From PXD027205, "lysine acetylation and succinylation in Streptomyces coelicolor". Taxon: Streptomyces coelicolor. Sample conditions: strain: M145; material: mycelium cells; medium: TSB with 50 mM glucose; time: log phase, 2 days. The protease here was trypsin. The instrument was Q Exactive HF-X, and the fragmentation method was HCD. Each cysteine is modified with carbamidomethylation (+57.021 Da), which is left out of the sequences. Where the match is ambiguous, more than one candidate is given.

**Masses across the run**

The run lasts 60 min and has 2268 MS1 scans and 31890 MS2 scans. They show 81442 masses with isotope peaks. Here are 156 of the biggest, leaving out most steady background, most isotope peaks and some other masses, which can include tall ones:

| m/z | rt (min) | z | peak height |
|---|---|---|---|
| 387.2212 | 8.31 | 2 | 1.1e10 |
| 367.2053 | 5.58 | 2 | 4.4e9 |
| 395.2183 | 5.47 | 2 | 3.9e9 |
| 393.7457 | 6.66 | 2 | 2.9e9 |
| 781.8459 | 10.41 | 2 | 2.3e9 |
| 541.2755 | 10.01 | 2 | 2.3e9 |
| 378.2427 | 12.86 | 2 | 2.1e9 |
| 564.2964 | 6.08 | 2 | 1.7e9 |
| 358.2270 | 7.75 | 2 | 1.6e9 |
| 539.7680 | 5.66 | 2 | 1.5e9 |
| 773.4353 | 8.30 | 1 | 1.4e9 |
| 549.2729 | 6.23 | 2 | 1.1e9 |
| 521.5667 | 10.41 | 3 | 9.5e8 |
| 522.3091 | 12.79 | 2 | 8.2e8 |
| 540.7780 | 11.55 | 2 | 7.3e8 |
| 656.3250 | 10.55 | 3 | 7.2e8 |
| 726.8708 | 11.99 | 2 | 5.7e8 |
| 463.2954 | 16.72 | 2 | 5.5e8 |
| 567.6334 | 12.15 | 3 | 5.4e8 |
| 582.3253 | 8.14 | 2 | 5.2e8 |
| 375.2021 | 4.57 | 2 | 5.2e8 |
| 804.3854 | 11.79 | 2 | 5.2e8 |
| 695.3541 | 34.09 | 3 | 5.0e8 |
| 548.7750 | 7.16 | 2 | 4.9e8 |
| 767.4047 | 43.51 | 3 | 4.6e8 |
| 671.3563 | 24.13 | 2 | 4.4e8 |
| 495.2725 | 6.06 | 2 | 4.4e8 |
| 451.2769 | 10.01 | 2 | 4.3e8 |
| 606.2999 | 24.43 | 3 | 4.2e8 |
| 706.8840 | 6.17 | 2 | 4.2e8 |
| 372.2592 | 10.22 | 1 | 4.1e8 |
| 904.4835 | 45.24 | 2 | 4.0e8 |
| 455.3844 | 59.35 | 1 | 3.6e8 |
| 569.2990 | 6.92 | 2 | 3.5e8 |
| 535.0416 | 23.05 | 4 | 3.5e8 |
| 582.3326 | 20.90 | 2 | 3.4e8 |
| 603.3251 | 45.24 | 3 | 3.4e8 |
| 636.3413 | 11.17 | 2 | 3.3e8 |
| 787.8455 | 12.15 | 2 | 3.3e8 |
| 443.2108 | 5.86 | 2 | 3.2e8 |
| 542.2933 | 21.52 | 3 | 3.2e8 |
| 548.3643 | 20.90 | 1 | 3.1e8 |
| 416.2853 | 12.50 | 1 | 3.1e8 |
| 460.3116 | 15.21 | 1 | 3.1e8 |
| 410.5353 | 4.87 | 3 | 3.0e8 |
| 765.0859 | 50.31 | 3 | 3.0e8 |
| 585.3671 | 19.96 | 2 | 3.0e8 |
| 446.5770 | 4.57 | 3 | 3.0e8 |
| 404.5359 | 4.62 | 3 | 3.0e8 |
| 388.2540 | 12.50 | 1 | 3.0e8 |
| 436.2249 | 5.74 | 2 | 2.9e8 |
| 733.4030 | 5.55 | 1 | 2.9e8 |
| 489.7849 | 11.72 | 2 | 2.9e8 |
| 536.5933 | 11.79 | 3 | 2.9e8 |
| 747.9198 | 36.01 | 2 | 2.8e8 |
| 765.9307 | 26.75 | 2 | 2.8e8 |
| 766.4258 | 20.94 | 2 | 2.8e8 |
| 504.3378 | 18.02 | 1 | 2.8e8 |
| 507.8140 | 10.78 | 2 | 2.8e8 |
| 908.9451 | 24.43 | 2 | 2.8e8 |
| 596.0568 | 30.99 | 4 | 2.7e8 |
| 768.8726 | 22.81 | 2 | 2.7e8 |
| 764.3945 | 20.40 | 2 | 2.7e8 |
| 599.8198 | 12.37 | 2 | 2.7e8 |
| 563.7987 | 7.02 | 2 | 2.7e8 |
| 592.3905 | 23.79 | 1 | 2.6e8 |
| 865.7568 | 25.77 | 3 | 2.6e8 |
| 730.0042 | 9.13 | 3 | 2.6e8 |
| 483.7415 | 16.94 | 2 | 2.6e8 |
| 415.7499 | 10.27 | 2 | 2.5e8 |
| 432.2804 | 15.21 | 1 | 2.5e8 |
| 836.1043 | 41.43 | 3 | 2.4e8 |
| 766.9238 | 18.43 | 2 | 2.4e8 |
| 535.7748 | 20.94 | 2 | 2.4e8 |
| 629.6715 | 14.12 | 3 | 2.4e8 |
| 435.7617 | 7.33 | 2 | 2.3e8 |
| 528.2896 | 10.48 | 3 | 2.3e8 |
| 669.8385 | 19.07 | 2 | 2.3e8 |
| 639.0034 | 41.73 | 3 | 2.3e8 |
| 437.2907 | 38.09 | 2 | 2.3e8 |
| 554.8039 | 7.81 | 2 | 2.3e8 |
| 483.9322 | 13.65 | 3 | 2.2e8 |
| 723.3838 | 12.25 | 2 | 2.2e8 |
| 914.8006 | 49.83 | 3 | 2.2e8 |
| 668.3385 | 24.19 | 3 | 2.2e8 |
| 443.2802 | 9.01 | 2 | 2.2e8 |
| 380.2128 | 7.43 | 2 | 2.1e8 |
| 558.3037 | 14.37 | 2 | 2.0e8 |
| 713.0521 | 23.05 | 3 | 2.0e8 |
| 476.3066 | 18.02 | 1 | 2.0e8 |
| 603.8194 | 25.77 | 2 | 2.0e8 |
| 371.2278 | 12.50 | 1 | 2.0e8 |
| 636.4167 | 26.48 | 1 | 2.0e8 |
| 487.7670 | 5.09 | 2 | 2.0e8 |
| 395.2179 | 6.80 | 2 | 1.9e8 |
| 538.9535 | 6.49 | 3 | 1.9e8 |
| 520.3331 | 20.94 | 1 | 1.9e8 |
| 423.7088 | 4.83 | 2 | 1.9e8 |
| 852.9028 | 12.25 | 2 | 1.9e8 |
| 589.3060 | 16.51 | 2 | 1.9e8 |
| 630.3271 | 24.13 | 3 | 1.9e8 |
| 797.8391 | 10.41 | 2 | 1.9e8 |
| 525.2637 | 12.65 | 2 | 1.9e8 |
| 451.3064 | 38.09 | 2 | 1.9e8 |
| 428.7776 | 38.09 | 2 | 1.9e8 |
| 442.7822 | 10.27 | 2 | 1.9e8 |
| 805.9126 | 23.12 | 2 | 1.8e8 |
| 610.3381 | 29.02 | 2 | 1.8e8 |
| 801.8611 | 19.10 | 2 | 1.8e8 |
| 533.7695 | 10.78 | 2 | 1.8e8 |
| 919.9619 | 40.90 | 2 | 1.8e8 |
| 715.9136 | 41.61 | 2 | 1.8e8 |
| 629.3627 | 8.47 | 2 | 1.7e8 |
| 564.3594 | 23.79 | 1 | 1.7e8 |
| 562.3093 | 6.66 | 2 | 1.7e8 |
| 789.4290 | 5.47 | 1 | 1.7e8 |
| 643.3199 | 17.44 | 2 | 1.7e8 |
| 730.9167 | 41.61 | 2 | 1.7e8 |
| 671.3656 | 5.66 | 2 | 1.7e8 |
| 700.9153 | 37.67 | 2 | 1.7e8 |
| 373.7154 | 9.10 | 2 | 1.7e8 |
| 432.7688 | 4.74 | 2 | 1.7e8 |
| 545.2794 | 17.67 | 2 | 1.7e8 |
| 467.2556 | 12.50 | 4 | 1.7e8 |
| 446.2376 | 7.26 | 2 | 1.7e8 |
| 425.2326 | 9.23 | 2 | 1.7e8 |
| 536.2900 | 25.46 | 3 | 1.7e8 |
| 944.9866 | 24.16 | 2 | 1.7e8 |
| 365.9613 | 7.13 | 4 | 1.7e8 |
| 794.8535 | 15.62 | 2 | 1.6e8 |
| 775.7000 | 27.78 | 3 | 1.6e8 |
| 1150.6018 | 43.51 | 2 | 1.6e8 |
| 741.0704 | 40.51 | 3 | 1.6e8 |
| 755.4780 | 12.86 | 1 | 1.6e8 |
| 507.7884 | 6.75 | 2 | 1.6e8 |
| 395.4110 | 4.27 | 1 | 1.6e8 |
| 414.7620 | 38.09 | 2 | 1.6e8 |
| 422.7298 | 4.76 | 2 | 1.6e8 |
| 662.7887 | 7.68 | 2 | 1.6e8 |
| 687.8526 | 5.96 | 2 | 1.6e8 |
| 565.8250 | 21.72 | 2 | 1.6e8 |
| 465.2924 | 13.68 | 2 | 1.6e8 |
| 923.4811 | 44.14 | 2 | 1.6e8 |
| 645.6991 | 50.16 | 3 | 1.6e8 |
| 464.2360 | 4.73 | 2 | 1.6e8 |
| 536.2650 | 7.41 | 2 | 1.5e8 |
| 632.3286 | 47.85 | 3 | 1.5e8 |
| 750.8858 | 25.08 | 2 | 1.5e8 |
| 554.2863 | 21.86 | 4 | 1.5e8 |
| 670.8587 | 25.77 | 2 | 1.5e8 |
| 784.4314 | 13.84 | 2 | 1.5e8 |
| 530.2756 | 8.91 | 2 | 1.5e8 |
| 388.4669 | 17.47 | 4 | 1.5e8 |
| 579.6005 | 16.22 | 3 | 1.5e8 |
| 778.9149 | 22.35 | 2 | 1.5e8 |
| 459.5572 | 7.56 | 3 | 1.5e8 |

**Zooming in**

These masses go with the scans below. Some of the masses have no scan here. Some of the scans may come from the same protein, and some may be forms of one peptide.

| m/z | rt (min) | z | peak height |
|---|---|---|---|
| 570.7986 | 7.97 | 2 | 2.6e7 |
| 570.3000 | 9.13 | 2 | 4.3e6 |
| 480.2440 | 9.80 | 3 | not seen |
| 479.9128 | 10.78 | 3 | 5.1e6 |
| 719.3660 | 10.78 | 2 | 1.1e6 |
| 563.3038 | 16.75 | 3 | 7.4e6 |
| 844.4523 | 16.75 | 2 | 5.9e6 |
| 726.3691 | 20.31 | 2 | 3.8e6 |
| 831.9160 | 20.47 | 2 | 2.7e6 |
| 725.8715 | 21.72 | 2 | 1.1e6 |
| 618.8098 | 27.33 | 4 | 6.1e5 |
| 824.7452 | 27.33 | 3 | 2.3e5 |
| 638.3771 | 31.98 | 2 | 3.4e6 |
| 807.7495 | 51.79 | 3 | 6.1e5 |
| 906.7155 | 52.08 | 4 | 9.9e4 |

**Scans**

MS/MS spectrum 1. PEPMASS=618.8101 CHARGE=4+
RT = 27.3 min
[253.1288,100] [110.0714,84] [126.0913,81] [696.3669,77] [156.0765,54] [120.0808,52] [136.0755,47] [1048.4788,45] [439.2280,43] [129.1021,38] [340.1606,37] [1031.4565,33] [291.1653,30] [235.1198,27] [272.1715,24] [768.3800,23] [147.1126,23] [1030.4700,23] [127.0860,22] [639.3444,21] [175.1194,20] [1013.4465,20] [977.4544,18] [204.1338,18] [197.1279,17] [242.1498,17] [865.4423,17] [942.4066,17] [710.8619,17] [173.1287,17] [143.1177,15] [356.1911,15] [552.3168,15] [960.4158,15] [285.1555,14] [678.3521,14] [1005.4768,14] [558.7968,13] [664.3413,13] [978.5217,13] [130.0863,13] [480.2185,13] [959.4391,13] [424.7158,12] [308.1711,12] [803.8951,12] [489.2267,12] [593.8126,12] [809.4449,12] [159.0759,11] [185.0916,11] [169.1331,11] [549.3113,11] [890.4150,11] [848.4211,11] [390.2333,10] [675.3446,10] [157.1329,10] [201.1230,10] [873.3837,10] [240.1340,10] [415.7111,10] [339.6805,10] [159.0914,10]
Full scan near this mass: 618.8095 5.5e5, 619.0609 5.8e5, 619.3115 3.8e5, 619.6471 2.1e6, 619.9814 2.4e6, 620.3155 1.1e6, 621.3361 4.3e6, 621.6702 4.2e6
Identified fragments:
147.1126,y1 +K
204.1338,y2 +G
291.1653,y3 +S
390.2333,y4 +V
865.4423,y8
978.5217,y9 +I
593.8126,y11++ +AH
675.3446,y12++ +Y
710.8619,y13++ +A
768.3800,y14++ +D
803.8951,y15++ +A
308.1711,b3 +GLH
549.3113,b5 +K[Acetyl]A
664.3413,b6 +D
129.1021,y1-H2O
130.0863,y1-NH3
848.4211,b8-H2O
424.7158,b8-H2O++
143.1177,a2
110.0714,imm H
120.0808,imm F
126.0913,imm K(ac)-NH3
136.0755,imm Y
Candidate: GLHK[Acetyl]ADTTADAYAHIQEAFVSGK
Confidence in the match: 0.99
From: Maltose-binding protein (malE, Q7AKP1)

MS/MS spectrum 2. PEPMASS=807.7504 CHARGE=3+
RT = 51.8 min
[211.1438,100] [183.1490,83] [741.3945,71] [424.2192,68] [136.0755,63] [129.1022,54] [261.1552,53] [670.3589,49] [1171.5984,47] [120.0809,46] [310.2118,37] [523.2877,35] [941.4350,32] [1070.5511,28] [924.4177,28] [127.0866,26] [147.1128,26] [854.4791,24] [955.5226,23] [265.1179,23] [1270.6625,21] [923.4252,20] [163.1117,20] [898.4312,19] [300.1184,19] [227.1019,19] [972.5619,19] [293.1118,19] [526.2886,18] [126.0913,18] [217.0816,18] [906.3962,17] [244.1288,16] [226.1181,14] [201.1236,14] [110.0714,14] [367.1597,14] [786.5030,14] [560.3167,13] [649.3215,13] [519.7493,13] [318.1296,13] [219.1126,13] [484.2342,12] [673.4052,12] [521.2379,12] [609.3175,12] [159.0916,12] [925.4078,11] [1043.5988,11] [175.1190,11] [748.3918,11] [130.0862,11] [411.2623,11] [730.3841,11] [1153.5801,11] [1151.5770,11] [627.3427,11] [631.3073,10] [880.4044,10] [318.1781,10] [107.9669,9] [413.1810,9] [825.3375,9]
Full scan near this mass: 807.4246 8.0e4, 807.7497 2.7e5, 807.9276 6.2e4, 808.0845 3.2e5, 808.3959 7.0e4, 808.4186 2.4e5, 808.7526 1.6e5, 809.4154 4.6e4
Identified fragments:
147.1128,y1 +K
261.1552,y2 +N
424.2192,y3 +Y
523.2877,y4 +V
670.3589,y5 +F
741.3945,y6 +A
854.4791,y7 +L
955.5226,y8 +T
1070.5511,y9 +D
1171.5984,y10 +T
1270.6625,y11 +V
293.1118,b2 +YE
521.2379,b4 +GK[Carbamyl]
941.4350,b8
519.7493,b9++ +P
1151.5770,b10 +L
129.1022,y1-H2O
130.0862,y1-NH3
244.1288,y2-NH3
1153.5801,y10-H2O
825.3375,b7-NH3
413.1810,b7-NH3++
923.4252,b8-H2O
924.4177,b8-NH3
265.1179,a2
183.1490,internal-PL-CO
201.1236,internal-VT
211.1438,internal-PL
217.0816,internal-TD
219.1126,internal-AF
300.1184,internal-TDT-H2O
310.2118,internal-VPL
318.1296,internal-TDT
411.2623,internal-PLVT
526.2886,internal-PLVTD
120.0809,imm F
136.0755,imm Y
Candidate: YEGK[Carbamyl]TYGVPLVTDTLAFVYNK
Confidence in the match: 0.90
From: Maltose-binding protein (malE, Q7AKP1)

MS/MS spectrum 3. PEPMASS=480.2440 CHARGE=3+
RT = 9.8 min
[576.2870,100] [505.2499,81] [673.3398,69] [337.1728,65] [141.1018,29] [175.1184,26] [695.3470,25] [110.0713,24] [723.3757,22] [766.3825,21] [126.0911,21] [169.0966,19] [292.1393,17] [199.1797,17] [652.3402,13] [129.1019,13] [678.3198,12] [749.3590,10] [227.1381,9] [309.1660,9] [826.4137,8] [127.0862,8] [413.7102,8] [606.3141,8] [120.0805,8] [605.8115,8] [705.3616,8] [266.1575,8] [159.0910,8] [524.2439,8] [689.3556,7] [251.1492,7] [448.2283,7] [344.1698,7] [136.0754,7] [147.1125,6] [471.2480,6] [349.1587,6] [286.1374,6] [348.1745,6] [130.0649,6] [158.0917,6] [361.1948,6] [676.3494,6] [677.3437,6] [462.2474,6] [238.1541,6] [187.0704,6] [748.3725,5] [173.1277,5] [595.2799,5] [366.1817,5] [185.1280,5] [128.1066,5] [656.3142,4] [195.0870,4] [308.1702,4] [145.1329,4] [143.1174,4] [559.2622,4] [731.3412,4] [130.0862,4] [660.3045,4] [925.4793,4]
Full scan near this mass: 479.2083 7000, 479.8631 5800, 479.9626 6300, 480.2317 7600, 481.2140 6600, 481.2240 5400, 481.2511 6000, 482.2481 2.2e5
Identified fragments:
175.1184,y1 +R
361.1948,y2 +W
448.2283,y3 +S
505.2499,y4 +G
576.2870,y5 +A
673.3398,y6 +P
337.1728,y6++
309.1660,b2 +K[Carbamyl]H
695.3470,b6
348.1745,b6++
766.3825,b7 +A
158.0917,y1-NH3
344.1698,y2-NH3
559.2622,y5-NH3
656.3142,y6-NH3
292.1393,b2-NH3
349.1587,b3-NH3
462.2474,b4-NH3
678.3198,b6-NH3
748.3725,b7-H2O
749.3590,b7-NH3
141.1018,internal-AP-CO
169.0966,internal-AP
187.0704,internal-DA
195.0870,internal-HG
308.1702,internal-HGL
110.0713,imm H
159.0910,imm W
Candidate: K[Carbamyl]HGLTDAPAGSWR
Confidence in the match: 0.50
Other candidates: [Carbamyl]-KHGLTDAPAGSWR 0.40
Positional isomers that this scan does not fully resolve.
From: a variant or close relative of Glucose-6-phosphate 1-dehydrogenase (zwf, Q9XAB9)

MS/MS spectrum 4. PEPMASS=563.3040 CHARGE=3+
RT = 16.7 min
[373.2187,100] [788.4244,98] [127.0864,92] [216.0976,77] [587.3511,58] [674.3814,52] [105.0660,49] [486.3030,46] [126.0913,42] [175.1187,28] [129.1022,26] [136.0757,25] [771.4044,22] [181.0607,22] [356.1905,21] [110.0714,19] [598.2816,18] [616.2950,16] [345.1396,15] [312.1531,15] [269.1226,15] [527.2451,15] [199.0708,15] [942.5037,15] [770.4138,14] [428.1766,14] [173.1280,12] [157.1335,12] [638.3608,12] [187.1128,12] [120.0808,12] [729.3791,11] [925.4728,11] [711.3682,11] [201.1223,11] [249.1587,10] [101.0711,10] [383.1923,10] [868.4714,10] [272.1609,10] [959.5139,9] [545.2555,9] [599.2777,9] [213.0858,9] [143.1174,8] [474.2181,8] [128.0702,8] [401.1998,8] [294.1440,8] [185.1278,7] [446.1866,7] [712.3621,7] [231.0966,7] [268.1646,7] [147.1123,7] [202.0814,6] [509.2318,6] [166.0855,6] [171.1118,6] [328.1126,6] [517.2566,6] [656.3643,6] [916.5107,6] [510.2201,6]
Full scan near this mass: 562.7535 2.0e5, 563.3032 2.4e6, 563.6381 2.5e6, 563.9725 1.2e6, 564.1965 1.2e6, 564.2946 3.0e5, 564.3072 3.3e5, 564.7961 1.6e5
Identified fragments:
175.1187,y1 +R
373.2187,y3 +PT
187.1128,y3++
486.3030,y4 +L
587.3511,y5 +T
674.3814,y6 +S
788.4244,y7 +N
216.0976,b2 +SQ
345.1396,b3 +E
446.1866,b4 +T
545.2555,b5 +V
616.2950,b6 +A
729.3791,b7 +L
356.1905,y3-NH3
770.4138,y7-H2O
771.4044,y7-NH3
942.5037,y8-NH3
199.0708,b2-NH3
328.1126,b3-NH3
428.1766,b4-H2O
527.2451,b5-H2O
598.2816,b6-H2O
711.3682,b7-H2O
517.2566,a5
143.1174,internal-VA-CO
157.1335,internal-AL-CO
171.1118,internal-VA
173.1280,internal-TV-CO
185.1278,internal-AL
201.1223,internal-TV
202.0814,internal-NS
213.0858,internal-ET-H2O
231.0966,internal-ET
272.1609,internal-TVA
401.1998,internal-ETVA
101.0711,imm Q
Candidate: SQETVALK[Carbamyl]NSTLPTR
Confidence in the match: 0.90
From: Maltose-binding protein (malE, Q7AKP1)

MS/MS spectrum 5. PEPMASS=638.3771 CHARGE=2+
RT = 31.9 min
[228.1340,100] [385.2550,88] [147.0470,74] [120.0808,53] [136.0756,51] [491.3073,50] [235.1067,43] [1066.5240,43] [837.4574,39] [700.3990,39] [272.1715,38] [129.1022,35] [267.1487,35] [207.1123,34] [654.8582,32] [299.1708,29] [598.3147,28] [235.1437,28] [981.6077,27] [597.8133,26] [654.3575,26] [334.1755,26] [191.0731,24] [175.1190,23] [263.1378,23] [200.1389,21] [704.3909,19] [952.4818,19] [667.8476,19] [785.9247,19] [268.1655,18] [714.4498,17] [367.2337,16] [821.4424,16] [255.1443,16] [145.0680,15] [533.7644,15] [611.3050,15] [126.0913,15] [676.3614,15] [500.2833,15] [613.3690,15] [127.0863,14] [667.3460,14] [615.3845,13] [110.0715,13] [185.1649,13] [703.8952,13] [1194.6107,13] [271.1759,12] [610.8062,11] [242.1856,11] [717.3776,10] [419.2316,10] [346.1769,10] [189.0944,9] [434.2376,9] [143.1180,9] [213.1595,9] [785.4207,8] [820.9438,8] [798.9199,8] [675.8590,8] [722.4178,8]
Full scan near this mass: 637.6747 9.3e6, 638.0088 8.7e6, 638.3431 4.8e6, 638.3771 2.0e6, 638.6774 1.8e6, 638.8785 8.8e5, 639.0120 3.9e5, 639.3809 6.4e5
Identified fragments:
615.3845,y5
714.4498,y6 +V
981.6077,y8 +PK[Acetyl]
491.3073,y8++
129.1022,y1-H2O
242.1856,y2-H2O
267.1487,a2
120.0808,imm F
126.0913,imm K(ac)-NH3
143.1180,imm K(ac)
Candidate: FFPK[Acetyl]VVQQLK
Confidence in the match: 0.65
Other candidates: other 0.35
From: a variant or close relative of Glucose-6-phosphate 1-dehydrogenase (zwf, Q9XAB9), if the peptide is right

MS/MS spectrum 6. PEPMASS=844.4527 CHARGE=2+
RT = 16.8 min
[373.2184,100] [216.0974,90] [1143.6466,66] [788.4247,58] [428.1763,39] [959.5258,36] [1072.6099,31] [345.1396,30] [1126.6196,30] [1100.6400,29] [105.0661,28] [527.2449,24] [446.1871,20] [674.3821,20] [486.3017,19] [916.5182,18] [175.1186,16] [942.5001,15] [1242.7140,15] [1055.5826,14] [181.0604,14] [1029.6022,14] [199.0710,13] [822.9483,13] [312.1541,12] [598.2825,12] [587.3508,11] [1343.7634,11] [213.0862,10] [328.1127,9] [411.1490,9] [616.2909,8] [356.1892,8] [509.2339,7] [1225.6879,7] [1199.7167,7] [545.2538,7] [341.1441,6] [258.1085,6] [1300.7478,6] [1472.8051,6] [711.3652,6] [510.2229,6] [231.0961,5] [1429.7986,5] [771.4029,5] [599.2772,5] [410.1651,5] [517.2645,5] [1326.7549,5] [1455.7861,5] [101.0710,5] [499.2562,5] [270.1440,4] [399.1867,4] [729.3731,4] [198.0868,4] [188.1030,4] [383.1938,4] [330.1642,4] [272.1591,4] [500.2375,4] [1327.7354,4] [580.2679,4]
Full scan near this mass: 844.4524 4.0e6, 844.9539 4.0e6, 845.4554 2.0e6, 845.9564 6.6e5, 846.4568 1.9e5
Same neutral mass as scan 4, at another charge and at about the same time. The peaks in common include that scan's b6, b7, y1, y3, y4, y5, y6 and y7.
Identified fragments:
175.1186,y1 +R
373.2184,y3 +PT
486.3017,y4 +L
587.3508,y5 +T
674.3821,y6 +S
788.4247,y7 +N
959.5258,y8 +K[Carbamyl]
1072.6099,y9 +L
1143.6466,y10 +A
1242.7140,y11 +V
1343.7634,y12 +T
1472.8051,y13 +E
216.0974,b2 +SQ
345.1396,b3 +E
446.1871,b4 +T
545.2538,b5 +V
616.2909,b6 +A
729.3731,b7 +L
356.1892,y3-NH3
771.4029,y7-NH3
942.5001,y8-NH3
1055.5826,y9-NH3
1126.6196,y10-NH3
1225.6879,y11-NH3
1455.7861,y13-NH3
198.0868,b2-H2O
199.0710,b2-NH3
328.1127,b3-NH3
428.1763,b4-H2O
527.2449,b5-H2O
598.2825,b6-H2O
711.3652,b7-H2O
188.1030,a2
517.2645,a5
213.0862,internal-ET-H2O
231.0961,internal-ET
258.1085,internal-QE
272.1591,internal-TVA
312.1541,internal-ETV-H2O
330.1642,internal-ETV
101.0710,imm Q
Candidate: SQETVALK[Carbamyl]NSTLPTR
Confidence in the match: 0.90
From: Maltose-binding protein (malE, Q7AKP1)

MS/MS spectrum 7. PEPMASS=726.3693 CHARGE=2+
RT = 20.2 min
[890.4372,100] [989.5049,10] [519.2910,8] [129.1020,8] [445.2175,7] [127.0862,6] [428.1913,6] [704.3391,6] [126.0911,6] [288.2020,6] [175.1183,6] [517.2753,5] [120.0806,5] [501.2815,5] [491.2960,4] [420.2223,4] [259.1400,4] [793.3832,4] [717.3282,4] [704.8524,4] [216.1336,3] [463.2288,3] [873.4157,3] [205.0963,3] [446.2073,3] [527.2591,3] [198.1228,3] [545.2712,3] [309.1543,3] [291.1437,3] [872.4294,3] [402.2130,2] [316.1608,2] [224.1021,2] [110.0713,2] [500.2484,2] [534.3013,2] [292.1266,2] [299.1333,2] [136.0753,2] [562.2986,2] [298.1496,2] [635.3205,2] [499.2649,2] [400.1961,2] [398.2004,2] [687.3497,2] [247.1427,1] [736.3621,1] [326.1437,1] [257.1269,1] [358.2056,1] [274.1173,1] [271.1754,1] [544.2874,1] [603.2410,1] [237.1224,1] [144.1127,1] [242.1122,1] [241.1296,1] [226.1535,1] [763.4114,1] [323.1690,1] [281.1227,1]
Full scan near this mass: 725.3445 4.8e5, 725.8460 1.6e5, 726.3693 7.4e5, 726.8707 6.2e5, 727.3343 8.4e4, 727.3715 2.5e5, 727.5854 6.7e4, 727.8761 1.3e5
Identified fragments:
175.1183,y1 +R
288.2020,y2 +I
635.3205,y5 +SME
736.3621,y6 +T
793.3832,y7 +G
890.4372,y8 +P
989.5049,y9 +V
205.0963,b2 +FG
292.1266,b3 +S
271.1754,y2-NH3
872.4294,y8-H2O
873.4157,y8-NH3
274.1173,b3-H2O
603.2410,internal-PGTSME
120.0806,imm F
126.0911,imm K(ac)-NH3
Candidate: FGSK[Acetyl]VPGTSMEIR isolated at M+1
Confidence in the match: 0.90
From: Glucose-6-phosphate 1-dehydrogenase (zwf, Q9XAB9)

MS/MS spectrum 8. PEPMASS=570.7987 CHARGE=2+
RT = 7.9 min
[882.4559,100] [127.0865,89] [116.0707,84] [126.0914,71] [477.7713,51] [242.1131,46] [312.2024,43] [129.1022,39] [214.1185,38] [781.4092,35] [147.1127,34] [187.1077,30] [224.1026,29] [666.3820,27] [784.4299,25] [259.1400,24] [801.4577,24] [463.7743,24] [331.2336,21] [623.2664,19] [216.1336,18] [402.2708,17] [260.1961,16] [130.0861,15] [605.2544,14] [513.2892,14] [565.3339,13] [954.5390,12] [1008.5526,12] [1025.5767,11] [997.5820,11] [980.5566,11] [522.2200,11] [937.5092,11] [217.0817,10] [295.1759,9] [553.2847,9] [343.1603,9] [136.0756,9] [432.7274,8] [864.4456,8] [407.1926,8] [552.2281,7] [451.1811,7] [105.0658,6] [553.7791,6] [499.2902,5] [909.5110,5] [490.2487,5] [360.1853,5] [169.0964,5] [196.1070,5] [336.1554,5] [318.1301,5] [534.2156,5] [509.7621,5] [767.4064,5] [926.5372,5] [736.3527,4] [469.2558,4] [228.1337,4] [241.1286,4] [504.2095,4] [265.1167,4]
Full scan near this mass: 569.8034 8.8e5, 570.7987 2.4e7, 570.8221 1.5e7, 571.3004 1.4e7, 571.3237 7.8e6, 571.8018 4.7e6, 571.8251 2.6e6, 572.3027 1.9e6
Identified fragments:
147.1127,y1 +K
260.1961,y2 +I
331.2336,y3 +A
402.2708,y4 +A
565.3339,y5 +Y
666.3820,y6 +T
781.4092,y7 +D
882.4559,y8 +T
129.1022,y1-H2O
130.0861,y1-NH3
864.4456,y8-H2O
432.7274,y8-H2O++
318.1301,internal-TDT
336.1554,internal-TYA
407.1926,internal-TYAA
451.1811,internal-DTYA
126.0914,imm K(ac)-NH3
136.0756,imm Y
Candidate: SK[Acetyl]TDTYAAIK isolated at M+1
Confidence in the match: 0.90
From: Glucose-6-phosphate 1-dehydrogenase (zwf, Q9XAB9)

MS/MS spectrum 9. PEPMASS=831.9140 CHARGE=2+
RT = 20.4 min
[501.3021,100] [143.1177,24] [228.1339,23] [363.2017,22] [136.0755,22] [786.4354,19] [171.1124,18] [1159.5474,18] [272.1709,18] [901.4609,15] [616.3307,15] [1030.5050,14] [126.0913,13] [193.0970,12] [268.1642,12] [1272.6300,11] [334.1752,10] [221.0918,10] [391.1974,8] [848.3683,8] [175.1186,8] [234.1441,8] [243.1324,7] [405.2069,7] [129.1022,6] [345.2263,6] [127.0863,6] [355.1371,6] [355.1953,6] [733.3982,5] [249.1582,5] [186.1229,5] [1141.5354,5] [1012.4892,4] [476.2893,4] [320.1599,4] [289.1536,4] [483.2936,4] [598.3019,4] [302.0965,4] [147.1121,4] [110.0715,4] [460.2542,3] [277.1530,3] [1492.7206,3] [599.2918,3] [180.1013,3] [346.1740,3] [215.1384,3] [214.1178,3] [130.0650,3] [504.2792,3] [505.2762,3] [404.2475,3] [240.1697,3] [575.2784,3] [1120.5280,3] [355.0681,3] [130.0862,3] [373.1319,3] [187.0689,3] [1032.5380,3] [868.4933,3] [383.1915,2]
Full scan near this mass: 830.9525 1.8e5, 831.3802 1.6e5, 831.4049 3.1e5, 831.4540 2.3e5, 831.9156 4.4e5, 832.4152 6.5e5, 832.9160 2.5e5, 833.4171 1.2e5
Identified fragments:
147.1121,y1 +K
234.1441,y2 +S
404.2475,y3 +K[Acetyl]
501.3021,y4 +P
616.3307,y5 +D
786.4354,y7 +GI
901.4609,y8 +D
1030.5050,y9 +E
1159.5474,y10 +E
1272.6300,y11 +L
1492.7206,y13 +GY
171.1124,b2 +AV
228.1339,b3 +G
391.1974,b4 +Y
504.2792,b5 +L
129.1022,y1-H2O
130.0862,y1-NH3
483.2936,y4-H2O
1012.4892,y9-H2O
1141.5354,y10-H2O
143.1177,a2
363.2017,a4
476.2893,a5
193.0970,internal-GY-CO
215.1384,internal-LE-CO
221.0918,internal-GY
240.1697,internal-PK[Acetyl]-CO
243.1324,internal-LE
249.1582,internal-YL-CO
268.1642,internal-PK[Acetyl]
277.1530,internal-YL
302.0965,internal-EDG
320.1599,internal-VGY
334.1752,internal-GYL
355.1953,internal-PK[Acetyl]S
383.1915,internal-DPK[Acetyl]
126.0913,imm K(ac)-NH3
136.0755,imm Y
Candidate: AVGYLEEDGIDPK[Acetyl]SK
Confidence in the match: 0.99
From: Glucose-6-phosphate 1-dehydrogenase (zwf, Q9XAB9)

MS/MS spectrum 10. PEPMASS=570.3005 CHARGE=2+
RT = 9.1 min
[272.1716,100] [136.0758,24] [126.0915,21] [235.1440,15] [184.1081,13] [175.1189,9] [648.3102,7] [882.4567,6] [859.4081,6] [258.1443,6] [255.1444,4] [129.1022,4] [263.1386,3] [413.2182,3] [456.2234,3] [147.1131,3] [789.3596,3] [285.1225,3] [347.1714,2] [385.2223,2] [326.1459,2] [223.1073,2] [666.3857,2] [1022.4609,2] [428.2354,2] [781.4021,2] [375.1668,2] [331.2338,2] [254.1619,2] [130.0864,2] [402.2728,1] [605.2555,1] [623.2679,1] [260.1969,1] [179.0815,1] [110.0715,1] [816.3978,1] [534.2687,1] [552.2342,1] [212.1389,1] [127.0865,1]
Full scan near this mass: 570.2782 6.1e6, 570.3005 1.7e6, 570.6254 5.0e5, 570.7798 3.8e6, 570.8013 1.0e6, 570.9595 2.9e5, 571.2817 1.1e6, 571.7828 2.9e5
Identified fragments:
147.1131,y1 +K
260.1969,y2 +I
331.2338,y3 +A
402.2728,y4 +A
666.3857,y6 +TY
781.4021,y7 +D
882.4567,y8 +T
258.1443,b2 +SK[Acetyl]
129.1022,y1-H2O
130.0864,y1-NH3
126.0915,imm K(ac)-NH3
136.0758,imm Y
Candidate: SK[Acetyl]TDTYAAIK
Confidence in the match: 0.99
From: Glucose-6-phosphate 1-dehydrogenase (zwf, Q9XAB9)

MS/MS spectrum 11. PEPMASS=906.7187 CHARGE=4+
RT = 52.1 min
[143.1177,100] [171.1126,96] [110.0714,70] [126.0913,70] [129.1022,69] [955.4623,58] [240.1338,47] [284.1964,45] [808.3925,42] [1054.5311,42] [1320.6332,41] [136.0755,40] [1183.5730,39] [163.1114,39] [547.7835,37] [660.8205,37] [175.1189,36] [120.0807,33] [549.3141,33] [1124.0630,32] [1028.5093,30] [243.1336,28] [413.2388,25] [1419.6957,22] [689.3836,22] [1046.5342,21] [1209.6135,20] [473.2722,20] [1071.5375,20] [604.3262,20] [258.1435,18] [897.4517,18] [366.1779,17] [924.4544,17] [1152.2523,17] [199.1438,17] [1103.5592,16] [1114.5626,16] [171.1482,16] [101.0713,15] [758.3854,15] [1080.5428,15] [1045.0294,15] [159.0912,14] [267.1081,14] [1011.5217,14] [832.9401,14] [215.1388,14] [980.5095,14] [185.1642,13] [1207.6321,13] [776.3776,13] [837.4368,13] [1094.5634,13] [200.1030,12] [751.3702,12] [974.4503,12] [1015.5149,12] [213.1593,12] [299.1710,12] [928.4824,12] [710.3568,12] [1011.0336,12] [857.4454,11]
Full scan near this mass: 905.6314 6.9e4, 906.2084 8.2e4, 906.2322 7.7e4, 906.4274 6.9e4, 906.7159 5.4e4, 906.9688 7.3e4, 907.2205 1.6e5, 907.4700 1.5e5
Identified fragments:
175.1189,y1 +R
549.3141,y4 +QVF
751.3702,y6 +SD
808.3925,y7 +G
955.4623,y8 +F
1054.5311,y9 +V
1183.5730,y10 +E
1320.6332,y11 +H
660.8205,y11++
1419.6957,y12 +V
710.3568,y12++
980.5095,y17++
1045.0294,y18++ +E
1080.5428,y19++ +A
1124.0630,y20++ +S
1028.5093,y27+++
171.1126,b2 +AV
284.1964,b3 +I
413.2388,b4 +E
1094.5634,b10
547.7835,b10++
1207.6321,b11 +L
604.3262,b11++
689.3836,b12++ +K[Acetyl]
832.9401,b15++ +SAE
897.4517,b16++ +E
1046.5342,b19++ +LNA
857.4454,b23+++
758.3854,y13-NH3++
1071.5375,y19-H2O++
143.1177,a2
185.1642,internal-VI-CO
213.1593,internal-VI
215.1388,internal-IE-CO
240.1338,internal-EK-H2O
243.1336,internal-IE
258.1435,internal-EK
267.1081,internal-HE
299.1710,internal-LNA
366.1779,internal-HDL
101.0713,imm Q
110.0714,imm H
120.0807,imm F
126.0913,imm K(ac)-NH3
Candidate: AVIEKPFGHDLK[Acetyl]SAEELNAIVHEVFGSDQVFR
Confidence in the match: 0.99
From: Glucose-6-phosphate 1-dehydrogenase (zwf, Q9XAB9)

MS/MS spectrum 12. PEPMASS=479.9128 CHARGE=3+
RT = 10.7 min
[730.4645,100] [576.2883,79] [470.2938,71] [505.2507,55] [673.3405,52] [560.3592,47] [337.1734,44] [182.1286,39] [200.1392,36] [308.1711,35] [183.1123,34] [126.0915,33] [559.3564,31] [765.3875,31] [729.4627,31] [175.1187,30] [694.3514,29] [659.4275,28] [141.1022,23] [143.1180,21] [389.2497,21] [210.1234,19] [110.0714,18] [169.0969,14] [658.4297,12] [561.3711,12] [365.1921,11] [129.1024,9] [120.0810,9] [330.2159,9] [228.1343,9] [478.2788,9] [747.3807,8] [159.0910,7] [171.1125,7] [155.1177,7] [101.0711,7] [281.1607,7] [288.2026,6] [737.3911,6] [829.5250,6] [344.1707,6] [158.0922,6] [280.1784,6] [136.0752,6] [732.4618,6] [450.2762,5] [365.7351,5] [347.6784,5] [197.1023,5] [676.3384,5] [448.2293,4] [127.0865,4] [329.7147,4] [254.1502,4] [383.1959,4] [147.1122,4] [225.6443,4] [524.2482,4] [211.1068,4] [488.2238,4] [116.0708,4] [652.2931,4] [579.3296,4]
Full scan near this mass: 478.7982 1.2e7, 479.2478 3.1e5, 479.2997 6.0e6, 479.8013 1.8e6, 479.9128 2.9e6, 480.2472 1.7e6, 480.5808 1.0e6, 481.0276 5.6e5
Identified fragments:
175.1187,y1 +R
448.2293,y3 +SW
505.2507,y4 +G
576.2883,y5 +A
673.3405,y6 +P
337.1734,y6++
308.1711,b2 +K[Acetyl]H
365.1921,b3 +G
478.2788,b4 +L
579.3296,b5 +T
694.3514,b6 +D
347.6784,b6++
765.3875,b7 +A
383.1959,b7++
158.0922,y1-NH3
344.1707,y2-NH3
488.2238,y4-NH3
281.1607,b5-H2O++
676.3384,b6-H2O
747.3807,b7-H2O
143.1180,a1
280.1784,a2
737.3911,a7
141.1022,internal-AP-CO
169.0969,internal-AP
171.1125,internal-GL
110.0714,imm H
126.0915,imm K(ac)-NH3
159.0910,imm W
Candidate: K[Acetyl]HGLTDAPAGSWR
Confidence in the match: 0.99
From: a variant or close relative of Glucose-6-phosphate 1-dehydrogenase (zwf, Q9XAB9)

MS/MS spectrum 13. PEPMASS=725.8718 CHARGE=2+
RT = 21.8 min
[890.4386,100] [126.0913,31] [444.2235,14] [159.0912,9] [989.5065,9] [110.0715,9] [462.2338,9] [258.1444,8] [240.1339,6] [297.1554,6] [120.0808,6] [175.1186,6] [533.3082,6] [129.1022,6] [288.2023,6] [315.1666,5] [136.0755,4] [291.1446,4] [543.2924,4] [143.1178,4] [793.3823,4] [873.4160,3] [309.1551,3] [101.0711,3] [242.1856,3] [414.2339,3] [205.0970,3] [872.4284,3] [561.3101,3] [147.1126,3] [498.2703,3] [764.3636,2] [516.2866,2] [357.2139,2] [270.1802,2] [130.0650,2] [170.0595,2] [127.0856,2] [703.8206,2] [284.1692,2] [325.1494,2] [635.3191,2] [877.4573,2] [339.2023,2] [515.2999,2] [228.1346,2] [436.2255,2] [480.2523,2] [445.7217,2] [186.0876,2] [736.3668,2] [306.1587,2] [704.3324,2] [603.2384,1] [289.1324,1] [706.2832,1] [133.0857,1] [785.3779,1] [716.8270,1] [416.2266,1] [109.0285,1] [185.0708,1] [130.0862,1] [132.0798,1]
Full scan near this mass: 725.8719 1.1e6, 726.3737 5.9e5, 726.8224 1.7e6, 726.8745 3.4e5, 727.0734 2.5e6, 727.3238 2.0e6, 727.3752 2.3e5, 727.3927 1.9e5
Identified fragments:
175.1186,y1 +R
288.2023,y2 +I
635.3191,y5 +SME
736.3668,y6 +T
793.3823,y7 +G
890.4386,y8 +P
445.7217,y8++
989.5065,y9 +V
205.0970,b2 +FG
462.2338,b4 +SK[Acetyl]
872.4284,y8-H2O
873.4160,y8-NH3
444.2235,b4-H2O
543.2924,b5-H2O
240.1339,internal-SK[Acetyl]-H2O
242.1856,internal-K[Acetyl]V-CO
258.1444,internal-SK[Acetyl]
270.1802,internal-K[Acetyl]V
297.1554,internal-GSK[Acetyl]-H2O
315.1666,internal-GSK[Acetyl]
339.2023,internal-SK[Acetyl]V-H2O
357.2139,internal-SK[Acetyl]V
414.2339,internal-GSK[Acetyl]V
120.0808,imm F
126.0913,imm K(ac)-NH3
143.1178,imm K(ac)
Candidate: FGSK[Acetyl]VPGTSMEIR
Confidence in the match: 0.99
From: Glucose-6-phosphate 1-dehydrogenase (zwf, Q9XAB9)

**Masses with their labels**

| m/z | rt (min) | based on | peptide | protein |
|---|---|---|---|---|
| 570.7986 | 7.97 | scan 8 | SK[Acetyl]TDTYAAIK isolated at M+1 | zwf |
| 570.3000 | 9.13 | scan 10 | SK[Acetyl]TDTYAAIK | zwf |
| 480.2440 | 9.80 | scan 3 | K[Carbamyl]HGLTDAPAGSWR (site uncertain) | a variant or close relative of zwf |
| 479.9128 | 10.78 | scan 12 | K[Acetyl]HGLTDAPAGSWR | a variant or close relative of zwf |
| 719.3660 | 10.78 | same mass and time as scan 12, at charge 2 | K[Acetyl]HGLTDAPAGSWR | a variant or close relative of zwf |
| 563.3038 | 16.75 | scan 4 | SQETVALK[Carbamyl]NSTLPTR | malE |
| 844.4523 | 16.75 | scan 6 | SQETVALK[Carbamyl]NSTLPTR | malE |
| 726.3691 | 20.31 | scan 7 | FGSK[Acetyl]VPGTSMEIR isolated at M+1 | zwf |
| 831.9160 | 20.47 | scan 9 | AVGYLEEDGIDPK[Acetyl]SK | zwf |
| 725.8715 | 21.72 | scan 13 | FGSK[Acetyl]VPGTSMEIR | zwf |
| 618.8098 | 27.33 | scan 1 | GLHK[Acetyl]ADTTADAYAHIQEAFVSGK | malE |
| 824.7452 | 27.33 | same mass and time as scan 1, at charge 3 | GLHK[Acetyl]ADTTADAYAHIQEAFVSGK | malE |
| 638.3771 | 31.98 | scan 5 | FFPK[Acetyl]VVQQLK (uncertain) | a variant or close relative of zwf, if the peptide is right |
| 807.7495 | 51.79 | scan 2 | YEGK[Carbamyl]TYGVPLVTDTLAFVYNK | malE |
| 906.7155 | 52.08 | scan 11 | AVIEKPFGHDLK[Acetyl]SAEELNAIVHEVFGSDQVFR | zwf |

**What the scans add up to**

- Scans 1, 2, 4 and 6: 3 peptides of Maltose-binding protein (malE, Q7AKP1). These scans cover residues 136-156, 239-261 and 335-349 of its 423 residues.
- Scans 3, 7, 8, 9, 10, 11, 12 and 13: 5 peptides of Glucose-6-phosphate 1-dehydrogenase (zwf, Q9XAB9) or of its close relatives. Scan 5 may belong here too.